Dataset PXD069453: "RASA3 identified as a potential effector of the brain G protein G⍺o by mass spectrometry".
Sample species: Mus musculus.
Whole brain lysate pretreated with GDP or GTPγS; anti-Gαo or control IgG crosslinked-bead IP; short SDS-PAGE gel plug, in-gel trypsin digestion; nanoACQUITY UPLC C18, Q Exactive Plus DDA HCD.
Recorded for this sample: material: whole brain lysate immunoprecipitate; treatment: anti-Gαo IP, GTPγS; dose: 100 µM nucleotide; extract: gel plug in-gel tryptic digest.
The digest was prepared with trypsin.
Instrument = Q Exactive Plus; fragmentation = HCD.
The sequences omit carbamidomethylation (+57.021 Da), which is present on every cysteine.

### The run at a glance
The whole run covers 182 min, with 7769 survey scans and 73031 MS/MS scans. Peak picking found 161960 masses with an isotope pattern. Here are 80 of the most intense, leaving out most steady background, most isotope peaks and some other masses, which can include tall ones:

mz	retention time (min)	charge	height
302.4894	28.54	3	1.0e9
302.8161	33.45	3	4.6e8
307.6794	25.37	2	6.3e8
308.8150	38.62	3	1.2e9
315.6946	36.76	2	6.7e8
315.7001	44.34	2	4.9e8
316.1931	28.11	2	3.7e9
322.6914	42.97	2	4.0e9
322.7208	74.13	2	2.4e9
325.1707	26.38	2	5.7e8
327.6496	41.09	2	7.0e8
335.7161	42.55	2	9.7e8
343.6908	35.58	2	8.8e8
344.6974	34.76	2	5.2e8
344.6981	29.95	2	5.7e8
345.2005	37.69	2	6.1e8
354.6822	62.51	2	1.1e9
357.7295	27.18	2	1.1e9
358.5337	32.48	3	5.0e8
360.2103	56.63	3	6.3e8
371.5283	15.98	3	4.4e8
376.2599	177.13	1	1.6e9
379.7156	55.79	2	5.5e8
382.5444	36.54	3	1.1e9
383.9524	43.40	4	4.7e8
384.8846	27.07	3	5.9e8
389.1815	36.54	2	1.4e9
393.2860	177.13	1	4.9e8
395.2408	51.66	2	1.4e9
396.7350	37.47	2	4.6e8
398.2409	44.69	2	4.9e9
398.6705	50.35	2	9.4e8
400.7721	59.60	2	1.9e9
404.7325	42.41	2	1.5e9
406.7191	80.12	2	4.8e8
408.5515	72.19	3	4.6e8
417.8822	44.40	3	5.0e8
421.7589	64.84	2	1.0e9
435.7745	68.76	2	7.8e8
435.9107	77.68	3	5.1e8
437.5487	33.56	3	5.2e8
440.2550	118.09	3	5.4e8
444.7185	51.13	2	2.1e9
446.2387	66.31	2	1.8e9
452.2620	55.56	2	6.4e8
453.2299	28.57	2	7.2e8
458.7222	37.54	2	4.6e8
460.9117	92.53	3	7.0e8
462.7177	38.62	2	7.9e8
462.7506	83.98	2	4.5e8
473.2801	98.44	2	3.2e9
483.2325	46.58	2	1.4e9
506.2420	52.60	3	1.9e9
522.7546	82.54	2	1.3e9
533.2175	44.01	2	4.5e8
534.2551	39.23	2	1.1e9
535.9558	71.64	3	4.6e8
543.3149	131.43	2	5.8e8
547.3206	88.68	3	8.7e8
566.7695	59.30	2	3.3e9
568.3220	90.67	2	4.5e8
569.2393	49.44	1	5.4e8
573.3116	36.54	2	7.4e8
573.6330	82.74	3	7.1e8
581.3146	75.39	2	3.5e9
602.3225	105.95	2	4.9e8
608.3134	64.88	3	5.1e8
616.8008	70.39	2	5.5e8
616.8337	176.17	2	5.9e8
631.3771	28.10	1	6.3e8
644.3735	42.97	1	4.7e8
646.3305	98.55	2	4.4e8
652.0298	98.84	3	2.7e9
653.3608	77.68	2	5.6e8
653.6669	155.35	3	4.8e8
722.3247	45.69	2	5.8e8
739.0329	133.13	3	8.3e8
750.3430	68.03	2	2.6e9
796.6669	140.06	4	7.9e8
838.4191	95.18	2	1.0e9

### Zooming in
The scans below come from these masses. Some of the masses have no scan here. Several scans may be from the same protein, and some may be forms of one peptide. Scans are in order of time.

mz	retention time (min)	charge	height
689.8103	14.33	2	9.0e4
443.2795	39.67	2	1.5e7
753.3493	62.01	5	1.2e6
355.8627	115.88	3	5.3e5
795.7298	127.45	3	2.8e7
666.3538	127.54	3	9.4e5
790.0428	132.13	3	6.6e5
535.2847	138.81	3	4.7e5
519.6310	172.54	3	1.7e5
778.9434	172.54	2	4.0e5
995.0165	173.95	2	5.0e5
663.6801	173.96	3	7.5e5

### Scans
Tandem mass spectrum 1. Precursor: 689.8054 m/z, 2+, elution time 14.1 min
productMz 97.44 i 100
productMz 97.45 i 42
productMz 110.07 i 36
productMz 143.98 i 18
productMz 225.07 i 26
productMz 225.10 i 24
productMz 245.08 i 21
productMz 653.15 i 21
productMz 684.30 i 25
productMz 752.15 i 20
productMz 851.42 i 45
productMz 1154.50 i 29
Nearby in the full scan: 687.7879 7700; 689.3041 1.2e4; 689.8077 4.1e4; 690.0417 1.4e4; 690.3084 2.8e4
Interpreted peaks: 851.42 [y8] | 1154.50 [y11] | 225.10 [b2] | 110.07 [immonium H]
Matches:
  HSSSEPGDAHQAR (0.45)

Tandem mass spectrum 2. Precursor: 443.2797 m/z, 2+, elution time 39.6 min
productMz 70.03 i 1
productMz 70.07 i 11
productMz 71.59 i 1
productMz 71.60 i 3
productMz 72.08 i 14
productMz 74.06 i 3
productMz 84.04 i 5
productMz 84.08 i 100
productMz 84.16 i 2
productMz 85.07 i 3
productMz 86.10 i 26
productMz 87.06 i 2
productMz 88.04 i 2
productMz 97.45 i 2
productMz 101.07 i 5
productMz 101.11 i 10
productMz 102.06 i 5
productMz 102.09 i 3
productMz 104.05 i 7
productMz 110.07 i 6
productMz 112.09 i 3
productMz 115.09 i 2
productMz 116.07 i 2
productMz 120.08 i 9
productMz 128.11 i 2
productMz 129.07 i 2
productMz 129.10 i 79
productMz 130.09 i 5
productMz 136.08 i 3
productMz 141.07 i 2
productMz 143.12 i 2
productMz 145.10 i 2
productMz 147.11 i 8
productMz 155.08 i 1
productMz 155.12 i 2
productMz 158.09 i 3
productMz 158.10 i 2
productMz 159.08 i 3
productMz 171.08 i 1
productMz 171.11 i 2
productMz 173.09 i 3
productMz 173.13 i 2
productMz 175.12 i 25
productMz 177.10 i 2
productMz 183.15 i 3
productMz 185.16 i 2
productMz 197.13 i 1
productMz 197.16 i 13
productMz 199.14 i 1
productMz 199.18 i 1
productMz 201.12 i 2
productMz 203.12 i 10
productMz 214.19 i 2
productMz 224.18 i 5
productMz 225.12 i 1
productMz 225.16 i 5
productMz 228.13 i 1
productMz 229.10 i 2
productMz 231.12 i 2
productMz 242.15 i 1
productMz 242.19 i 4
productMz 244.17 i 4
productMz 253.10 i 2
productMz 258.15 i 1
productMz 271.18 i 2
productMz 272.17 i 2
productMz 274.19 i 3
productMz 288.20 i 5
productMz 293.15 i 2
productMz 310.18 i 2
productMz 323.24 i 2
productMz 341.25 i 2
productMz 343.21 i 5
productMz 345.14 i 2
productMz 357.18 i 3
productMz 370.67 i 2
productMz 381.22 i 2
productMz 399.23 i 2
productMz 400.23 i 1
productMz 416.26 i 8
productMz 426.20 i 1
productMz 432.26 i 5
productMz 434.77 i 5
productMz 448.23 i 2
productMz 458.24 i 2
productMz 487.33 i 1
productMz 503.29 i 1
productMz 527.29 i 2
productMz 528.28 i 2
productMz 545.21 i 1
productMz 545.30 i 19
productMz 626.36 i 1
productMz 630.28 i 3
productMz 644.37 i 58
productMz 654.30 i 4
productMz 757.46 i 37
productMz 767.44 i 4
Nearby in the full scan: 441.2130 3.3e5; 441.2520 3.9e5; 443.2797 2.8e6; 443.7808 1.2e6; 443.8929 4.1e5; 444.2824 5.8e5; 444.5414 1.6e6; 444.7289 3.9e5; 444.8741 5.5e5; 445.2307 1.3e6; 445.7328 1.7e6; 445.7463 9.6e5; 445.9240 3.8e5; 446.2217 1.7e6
Interpreted peaks: 175.12 [y1] | 288.20 [y2] | 416.26 [y3] | 545.30 [y4] | 644.37 [y5] | 757.46 [y6] | 242.19 [b2] | 341.25 [b3] | 158.09 [y1-NH3] | 271.18 [y2-NH3] | 399.23 [y3-NH3] | 527.29 [y4-H2O] | 626.36 [y5-H2O] | 224.18 [b2-H2O] | 225.16 [b2-NH3] | 323.24 [b3-H2O] | 101.11 [a1] | 214.19 [a2] | 434.77 [precursor-NH3++] | 357.18 [internal VEQ] | 72.08 [immonium V] | 84.04 [immonium E-H2O] | 84.08 [immonium K-NH3] | 86.10 [immonium L/I] | 101.07 [immonium Q] | 102.06 [immonium E] | 112.09 [immonium R-NH3]
Matches:
  KLVEQLR (0.99)

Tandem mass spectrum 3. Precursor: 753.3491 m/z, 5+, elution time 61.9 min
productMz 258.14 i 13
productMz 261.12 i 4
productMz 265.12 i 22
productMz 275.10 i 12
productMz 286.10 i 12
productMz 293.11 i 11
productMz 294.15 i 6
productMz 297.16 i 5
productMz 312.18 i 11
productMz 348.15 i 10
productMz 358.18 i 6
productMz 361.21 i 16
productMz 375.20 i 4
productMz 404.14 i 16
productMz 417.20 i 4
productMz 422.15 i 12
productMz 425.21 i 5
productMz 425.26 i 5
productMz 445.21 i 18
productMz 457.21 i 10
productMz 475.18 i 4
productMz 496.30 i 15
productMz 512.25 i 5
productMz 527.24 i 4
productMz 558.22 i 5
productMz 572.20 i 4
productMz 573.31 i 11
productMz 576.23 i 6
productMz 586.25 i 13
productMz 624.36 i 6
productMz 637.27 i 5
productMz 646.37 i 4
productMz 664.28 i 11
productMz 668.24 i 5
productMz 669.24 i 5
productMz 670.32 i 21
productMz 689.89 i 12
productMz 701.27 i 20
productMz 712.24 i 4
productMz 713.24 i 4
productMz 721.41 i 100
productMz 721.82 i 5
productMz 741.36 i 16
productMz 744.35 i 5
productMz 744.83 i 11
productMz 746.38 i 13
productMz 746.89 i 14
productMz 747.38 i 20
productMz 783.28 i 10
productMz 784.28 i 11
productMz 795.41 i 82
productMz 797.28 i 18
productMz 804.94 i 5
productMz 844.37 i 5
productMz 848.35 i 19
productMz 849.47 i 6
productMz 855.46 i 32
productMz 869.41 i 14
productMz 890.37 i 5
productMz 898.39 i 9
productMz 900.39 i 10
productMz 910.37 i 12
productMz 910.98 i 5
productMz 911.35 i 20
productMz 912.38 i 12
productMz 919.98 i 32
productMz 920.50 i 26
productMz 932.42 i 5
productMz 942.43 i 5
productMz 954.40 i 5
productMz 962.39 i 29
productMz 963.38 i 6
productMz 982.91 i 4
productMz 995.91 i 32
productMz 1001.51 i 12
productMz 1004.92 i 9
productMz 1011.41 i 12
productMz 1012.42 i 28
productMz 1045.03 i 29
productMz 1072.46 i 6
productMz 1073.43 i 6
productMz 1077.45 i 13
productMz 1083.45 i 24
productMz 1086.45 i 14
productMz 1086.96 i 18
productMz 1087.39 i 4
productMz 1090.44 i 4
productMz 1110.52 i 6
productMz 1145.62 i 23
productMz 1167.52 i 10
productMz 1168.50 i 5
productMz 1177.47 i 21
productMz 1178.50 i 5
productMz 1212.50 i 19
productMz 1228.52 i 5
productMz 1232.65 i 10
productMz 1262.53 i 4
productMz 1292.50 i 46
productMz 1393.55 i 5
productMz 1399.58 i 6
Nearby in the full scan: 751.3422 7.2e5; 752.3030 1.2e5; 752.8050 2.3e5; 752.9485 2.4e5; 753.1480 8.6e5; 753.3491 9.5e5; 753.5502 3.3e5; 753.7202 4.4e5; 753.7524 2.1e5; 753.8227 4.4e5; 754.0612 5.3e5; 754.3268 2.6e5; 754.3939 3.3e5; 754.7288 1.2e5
Interpreted peaks: no ion series assigned
Matches: unassigned

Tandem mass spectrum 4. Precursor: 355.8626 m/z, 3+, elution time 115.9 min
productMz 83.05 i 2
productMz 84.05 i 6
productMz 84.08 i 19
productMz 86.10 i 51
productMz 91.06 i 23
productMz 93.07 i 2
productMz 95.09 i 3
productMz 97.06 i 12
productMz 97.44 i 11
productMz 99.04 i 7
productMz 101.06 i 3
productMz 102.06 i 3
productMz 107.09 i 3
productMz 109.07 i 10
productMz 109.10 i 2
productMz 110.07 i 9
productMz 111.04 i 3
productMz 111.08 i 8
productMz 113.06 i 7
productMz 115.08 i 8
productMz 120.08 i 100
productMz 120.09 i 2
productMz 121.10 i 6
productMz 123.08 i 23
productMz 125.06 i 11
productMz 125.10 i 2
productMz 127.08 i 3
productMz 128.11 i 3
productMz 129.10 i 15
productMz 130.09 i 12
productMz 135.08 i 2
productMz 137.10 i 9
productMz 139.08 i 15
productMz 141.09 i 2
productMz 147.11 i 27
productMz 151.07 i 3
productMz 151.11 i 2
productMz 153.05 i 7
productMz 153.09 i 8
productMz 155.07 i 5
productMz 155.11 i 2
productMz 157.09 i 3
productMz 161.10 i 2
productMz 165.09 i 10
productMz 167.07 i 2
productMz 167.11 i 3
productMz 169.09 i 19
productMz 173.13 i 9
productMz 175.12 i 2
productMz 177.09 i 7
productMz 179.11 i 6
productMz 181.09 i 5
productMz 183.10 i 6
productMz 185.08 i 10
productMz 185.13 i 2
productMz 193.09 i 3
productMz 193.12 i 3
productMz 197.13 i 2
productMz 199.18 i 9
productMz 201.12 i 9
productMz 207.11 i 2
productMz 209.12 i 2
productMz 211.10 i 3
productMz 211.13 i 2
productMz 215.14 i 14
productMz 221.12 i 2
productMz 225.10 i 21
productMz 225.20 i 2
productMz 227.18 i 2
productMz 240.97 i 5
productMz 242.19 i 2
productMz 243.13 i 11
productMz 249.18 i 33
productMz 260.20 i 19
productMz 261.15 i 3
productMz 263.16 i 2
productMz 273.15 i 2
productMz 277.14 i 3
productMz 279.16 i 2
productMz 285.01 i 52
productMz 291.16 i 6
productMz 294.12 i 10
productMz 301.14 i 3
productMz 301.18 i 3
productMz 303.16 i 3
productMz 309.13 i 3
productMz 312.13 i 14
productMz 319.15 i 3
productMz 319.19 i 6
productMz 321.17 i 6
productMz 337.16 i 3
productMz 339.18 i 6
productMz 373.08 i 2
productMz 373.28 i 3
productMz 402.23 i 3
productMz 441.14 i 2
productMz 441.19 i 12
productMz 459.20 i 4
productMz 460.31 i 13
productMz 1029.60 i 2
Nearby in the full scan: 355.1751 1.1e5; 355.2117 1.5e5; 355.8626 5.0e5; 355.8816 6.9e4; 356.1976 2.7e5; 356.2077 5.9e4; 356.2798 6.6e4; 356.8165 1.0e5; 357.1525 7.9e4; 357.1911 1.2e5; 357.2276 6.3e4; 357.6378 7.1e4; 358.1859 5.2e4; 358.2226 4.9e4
Interpreted peaks: 147.11 [y1] | 260.20 [y2] | 373.28 [y3] | 460.31 [y4] | 225.10 [b2] | 312.13 [b3] | 459.20 [b4] | 129.10 [y1-H2O] | 130.09 [y1-NH3] | 242.19 [y2-H2O] | 294.12 [b3-H2O] | 441.19 [b4-H2O] | 84.08 [immonium K-NH3] | 86.10 [immonium L/I] | 110.07 [immonium H] | 120.08 [immonium F]
Matches:
  SHSFFSLLK (0.99)

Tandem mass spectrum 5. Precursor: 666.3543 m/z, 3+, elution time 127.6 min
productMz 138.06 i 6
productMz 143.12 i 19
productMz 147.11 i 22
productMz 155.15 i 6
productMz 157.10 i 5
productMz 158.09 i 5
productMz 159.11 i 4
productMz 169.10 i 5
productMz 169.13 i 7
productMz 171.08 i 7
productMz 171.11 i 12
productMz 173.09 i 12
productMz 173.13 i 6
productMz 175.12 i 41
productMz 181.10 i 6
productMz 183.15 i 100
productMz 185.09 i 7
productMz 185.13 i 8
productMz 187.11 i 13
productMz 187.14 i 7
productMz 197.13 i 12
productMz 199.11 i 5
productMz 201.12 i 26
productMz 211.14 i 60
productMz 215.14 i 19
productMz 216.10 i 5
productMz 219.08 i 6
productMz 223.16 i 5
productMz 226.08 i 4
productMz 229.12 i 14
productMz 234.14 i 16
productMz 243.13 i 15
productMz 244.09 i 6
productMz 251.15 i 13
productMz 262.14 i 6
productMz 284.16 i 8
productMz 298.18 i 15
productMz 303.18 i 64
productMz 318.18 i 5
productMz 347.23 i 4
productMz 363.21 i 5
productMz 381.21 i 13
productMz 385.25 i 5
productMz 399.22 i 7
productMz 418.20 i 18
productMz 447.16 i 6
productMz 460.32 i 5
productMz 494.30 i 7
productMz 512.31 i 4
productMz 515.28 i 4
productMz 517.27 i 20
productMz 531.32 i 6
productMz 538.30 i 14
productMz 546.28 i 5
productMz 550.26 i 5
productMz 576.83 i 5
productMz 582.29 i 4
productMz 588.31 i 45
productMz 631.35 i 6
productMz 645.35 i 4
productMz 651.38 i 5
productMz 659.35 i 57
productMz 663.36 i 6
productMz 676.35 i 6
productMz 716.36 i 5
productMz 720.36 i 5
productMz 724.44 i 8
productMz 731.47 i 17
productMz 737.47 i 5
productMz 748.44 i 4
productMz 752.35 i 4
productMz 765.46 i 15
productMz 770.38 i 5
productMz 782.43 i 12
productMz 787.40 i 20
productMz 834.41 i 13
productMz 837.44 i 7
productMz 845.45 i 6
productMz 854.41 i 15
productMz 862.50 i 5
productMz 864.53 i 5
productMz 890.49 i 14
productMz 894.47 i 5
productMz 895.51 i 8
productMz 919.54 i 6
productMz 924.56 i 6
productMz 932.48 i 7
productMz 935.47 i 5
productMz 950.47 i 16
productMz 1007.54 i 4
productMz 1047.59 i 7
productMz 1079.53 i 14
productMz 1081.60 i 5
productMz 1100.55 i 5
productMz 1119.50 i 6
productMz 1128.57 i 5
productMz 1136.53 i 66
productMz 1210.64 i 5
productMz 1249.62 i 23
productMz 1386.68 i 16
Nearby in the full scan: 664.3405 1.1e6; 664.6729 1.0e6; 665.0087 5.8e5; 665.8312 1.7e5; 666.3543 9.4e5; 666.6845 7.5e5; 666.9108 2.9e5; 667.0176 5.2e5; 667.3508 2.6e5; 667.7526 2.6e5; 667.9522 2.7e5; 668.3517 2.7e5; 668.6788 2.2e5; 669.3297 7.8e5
Interpreted peaks: 175.12 [y1] | 303.18 [y3] | 418.20 [y4] | 517.27 [y5] | 588.31 [y6] | 659.35 [y7] | 787.40 [y8] | 950.47 [y9] | 1136.53 [y11] | 1249.62 [y12] | 1386.68 [y13] | 211.14 [b2] | 298.18 [b3] | 399.22 [b4] | 512.31 [b5] | 748.44 [b7] | 1047.59 [b10] | 1210.64 [b11] | 158.09 [y1-NH3] | 770.38 [y8-NH3] | 1119.50 [y11-NH3] | 381.21 [b4-H2O] | 494.30 [b5-H2O] | 183.15 [a2] | 143.12 [internal LG-CO] | 171.11 [internal LG] | 187.14 [internal TL-CO] | 197.13 [internal TL-H2O] | 215.14 [internal TL] | 223.16 [internal HL-CO] | 244.09 [internal DGA] | 251.15 [internal HL]
Matches:
  [Delta:H(2)C(2)]-LASTLVHLGEYQAAVDGAR (0.85)

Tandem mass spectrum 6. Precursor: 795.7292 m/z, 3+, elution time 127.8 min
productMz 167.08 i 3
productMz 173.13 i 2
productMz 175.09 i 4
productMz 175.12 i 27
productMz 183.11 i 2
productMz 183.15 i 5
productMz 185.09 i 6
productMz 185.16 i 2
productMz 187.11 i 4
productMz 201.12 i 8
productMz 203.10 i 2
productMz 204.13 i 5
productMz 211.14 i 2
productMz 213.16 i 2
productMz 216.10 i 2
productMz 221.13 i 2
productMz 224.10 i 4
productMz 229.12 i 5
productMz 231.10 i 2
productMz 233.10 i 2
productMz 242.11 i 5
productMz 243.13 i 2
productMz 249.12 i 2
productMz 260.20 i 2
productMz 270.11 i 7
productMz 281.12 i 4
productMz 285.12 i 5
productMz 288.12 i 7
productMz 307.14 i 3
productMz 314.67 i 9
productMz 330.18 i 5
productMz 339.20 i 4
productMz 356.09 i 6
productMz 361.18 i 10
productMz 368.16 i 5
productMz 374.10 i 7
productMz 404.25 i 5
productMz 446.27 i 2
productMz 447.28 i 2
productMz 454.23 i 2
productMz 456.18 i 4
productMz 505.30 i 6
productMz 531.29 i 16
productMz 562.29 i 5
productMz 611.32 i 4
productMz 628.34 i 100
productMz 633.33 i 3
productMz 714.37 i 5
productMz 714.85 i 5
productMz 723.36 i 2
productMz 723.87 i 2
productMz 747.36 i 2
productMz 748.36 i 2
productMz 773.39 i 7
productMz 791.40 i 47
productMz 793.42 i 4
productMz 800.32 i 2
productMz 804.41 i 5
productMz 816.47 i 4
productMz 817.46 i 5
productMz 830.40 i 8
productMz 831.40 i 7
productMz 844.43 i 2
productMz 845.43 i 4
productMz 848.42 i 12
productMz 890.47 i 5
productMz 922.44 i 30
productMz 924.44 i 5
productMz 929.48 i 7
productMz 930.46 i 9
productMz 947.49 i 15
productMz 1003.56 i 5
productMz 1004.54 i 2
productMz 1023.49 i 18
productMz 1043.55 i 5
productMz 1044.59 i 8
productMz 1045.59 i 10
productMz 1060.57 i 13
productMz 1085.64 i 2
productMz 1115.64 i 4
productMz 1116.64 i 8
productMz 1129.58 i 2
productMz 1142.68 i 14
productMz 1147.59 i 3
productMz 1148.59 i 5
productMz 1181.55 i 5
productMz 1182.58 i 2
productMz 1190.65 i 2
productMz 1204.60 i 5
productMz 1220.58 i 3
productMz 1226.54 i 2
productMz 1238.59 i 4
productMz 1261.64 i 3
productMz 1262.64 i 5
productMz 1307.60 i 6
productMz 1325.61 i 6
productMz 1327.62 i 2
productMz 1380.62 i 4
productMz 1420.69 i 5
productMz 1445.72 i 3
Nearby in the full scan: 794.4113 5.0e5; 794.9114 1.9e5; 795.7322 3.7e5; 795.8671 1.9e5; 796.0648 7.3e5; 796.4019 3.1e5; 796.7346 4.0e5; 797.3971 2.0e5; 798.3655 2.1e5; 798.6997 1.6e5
Interpreted peaks: no ion series assigned
Matches: no confident match

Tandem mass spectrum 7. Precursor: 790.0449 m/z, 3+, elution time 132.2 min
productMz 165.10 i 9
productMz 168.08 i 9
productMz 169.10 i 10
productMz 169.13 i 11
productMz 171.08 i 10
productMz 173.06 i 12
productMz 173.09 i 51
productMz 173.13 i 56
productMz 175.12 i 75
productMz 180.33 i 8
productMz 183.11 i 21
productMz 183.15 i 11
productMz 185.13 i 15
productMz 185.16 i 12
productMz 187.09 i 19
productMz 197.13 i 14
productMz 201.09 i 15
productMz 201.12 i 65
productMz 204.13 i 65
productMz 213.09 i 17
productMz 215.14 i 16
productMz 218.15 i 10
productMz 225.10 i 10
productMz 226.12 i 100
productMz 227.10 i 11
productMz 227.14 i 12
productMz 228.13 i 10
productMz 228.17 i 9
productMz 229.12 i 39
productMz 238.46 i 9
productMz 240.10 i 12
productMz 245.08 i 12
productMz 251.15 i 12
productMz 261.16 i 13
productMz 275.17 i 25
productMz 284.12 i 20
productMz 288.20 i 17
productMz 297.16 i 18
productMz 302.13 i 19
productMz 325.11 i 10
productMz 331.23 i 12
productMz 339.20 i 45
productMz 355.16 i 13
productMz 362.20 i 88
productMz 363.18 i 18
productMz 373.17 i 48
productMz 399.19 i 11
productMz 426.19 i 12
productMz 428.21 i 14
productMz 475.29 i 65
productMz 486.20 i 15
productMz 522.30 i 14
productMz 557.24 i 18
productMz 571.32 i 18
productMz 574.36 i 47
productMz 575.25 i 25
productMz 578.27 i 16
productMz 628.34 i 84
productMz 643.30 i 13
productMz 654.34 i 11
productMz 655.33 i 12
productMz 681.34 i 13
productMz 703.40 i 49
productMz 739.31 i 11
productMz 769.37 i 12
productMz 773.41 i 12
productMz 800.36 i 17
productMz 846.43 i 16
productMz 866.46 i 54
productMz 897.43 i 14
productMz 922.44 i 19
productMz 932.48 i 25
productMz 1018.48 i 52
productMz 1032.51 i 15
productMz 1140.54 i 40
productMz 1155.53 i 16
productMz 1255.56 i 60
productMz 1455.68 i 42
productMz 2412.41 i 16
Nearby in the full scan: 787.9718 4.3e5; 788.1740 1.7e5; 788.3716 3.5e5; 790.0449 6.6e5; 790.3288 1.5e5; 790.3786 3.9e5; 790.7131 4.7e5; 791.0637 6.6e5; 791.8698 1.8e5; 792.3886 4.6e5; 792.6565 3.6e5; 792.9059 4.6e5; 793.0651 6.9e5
Interpreted peaks: 204.13 [y2] | 275.17 [y3] | 362.20 [y4] | 475.29 [y5] | 574.36 [y6] | 703.40 [y7] | 866.46 [y8] | 1140.54 [y10] | 1255.56 [y11] | 1455.68 [y13] | 897.43 [y16++] | 173.09 [b2] | 302.13 [b3] | 373.17 [b4] | 575.25 [b6] | 800.36 [b8] | 284.12 [b3-H2O] | 355.16 [b4-H2O] | 486.20 [b5-H2O] | 557.24 [b6-H2O] | 297.16 [internal APQ] | 339.20 [internal PQL]
Matches:
  ATEAMAPQLSLDNCYEVLSAGK (0.99)

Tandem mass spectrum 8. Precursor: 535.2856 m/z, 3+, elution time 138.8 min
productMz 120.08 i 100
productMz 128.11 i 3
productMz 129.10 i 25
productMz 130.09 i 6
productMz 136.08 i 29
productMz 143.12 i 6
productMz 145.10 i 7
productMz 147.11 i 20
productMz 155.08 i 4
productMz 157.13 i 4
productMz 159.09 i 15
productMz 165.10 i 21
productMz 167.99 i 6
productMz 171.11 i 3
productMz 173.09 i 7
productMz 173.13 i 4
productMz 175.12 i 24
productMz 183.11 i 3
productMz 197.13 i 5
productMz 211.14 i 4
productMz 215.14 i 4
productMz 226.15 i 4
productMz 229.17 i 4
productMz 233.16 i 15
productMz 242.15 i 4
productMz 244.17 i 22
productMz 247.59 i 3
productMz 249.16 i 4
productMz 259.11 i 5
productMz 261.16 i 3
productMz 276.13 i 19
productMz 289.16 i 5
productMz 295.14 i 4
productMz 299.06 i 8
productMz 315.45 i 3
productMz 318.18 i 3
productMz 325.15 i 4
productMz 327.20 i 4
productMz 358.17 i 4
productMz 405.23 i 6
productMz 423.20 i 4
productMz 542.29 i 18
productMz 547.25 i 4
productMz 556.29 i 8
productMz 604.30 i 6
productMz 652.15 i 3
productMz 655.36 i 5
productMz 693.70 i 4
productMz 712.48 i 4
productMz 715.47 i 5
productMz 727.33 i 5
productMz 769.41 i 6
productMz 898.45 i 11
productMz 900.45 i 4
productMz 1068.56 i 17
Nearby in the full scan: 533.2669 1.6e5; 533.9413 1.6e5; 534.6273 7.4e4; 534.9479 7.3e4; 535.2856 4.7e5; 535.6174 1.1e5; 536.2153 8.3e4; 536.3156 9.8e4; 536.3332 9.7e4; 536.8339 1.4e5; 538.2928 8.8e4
Interpreted peaks: 175.12 [y1] | 405.23 [y3] | 542.29 [y4] | 655.36 [y5] | 769.41 [y6] | 898.45 [y7] | 1068.56 [y9] | 276.13 [b2] | 423.20 [b3] | 259.11 [b2-NH3] | 143.12 [internal IG-CO] | 171.11 [internal IG] | 233.16 [internal FI-CO] | 261.16 [internal FI] | 318.18 [internal FIG] | 120.08 [immonium F]
Matches:
  FQFIGIENIHVMR (0.99)

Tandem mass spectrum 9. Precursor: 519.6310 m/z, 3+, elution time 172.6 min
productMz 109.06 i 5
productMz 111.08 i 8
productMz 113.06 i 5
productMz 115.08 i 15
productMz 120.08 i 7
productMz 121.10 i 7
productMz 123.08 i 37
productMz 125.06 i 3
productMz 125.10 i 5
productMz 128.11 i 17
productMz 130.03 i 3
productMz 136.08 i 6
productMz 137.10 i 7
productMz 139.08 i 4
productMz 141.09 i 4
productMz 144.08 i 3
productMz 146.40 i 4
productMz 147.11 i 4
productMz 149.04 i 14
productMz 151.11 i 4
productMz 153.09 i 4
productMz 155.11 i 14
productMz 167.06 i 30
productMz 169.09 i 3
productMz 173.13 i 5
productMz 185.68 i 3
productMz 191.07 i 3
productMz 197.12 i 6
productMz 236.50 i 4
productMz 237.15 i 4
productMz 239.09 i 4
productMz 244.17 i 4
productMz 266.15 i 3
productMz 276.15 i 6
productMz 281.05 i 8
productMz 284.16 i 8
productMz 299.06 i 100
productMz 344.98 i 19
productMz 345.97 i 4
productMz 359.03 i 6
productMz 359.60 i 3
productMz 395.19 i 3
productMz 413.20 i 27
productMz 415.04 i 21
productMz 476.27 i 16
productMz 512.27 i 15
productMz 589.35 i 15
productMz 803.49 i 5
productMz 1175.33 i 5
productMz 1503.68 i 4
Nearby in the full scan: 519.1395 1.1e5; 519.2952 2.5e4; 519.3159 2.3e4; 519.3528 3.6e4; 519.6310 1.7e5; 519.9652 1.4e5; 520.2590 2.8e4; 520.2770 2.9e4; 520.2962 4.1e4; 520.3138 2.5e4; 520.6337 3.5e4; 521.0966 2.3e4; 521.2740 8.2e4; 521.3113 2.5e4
Interpreted peaks: 147.11 [y1] | 276.15 [y2] | 476.27 [y4] | 589.35 [y5] | 803.49 [y7] | 284.16 [b2] | 413.20 [b3] | 512.27 [b4] | 266.15 [b2-H2O] | 395.19 [b3-H2O] | 128.11 [a1]
Matches:
  [Acetyl]-LQEVIETLLSLEK (0.90)

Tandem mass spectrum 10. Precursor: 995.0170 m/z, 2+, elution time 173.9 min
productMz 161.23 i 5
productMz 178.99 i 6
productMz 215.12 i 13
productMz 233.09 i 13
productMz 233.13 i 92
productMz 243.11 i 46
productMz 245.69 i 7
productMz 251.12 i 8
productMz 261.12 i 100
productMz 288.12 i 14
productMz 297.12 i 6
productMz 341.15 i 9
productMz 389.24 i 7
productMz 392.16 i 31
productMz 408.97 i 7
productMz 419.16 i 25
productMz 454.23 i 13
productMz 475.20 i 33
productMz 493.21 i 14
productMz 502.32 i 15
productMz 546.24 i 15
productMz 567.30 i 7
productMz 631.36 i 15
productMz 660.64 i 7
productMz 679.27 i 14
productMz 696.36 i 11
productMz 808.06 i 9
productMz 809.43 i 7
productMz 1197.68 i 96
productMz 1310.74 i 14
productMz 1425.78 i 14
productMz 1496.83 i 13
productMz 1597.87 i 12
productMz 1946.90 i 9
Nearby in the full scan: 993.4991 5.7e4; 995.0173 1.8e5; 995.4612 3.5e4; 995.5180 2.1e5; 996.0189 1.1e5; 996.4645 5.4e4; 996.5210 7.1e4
Interpreted peaks: 389.24 [y3] | 502.32 [y4] | 631.36 [y5] | 1197.68 [y10] | 1310.74 [y11] | 1425.78 [y12] | 1496.83 [y13] | 1597.87 [y14] | 261.12 [b2] | 392.16 [b3] | 493.21 [b4] | 679.27 [b6] | 243.11 [b2-H2O] | 475.20 [b4-H2O] | 546.24 [b5-H2O] | 233.13 [a2] | 233.09 [internal MT] | 288.12 [internal TAD] | 341.15 [internal PNE] | 419.16 [internal MTAD] | 454.23 [internal LPNE]
Matches:
  [Acetyl]-AFMTADLPNELIELLEK (0.85)

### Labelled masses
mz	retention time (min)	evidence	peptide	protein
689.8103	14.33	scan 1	HSSSEPGDAHQAR (only a guess)	Nhsl2, if the peptide is right
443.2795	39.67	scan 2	KLVEQLR	Gng7
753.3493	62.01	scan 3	unlabelled	-
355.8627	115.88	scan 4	SHSFFSLLK	Amer2
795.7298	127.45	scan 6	unlabelled	-
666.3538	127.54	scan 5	[Delta:H(2)C(2)]-LASTLVHLGEYQAAVDGAR	Cltc
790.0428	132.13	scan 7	ATEAMAPQLSLDNCYEVLSAGK	Kbtbd11
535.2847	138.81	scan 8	FQFIGIENIHVMR	Mtmr7
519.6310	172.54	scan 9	[Acetyl]-LQEVIETLLSLEK	Psmd12
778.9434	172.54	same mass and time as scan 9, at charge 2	[Acetyl]-LQEVIETLLSLEK	Psmd12
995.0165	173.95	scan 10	[Acetyl]-AFMTADLPNELIELLEK	Cltc
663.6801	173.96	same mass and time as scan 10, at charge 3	[Acetyl]-AFMTADLPNELIELLEK	Cltc

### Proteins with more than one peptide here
- Scans 5 and 10: 2 peptides of Clathrin heavy chain 1 (Cltc, Q68FD5). These scans cover residues 994-1010 and 1227-1245 of its 1675 residues.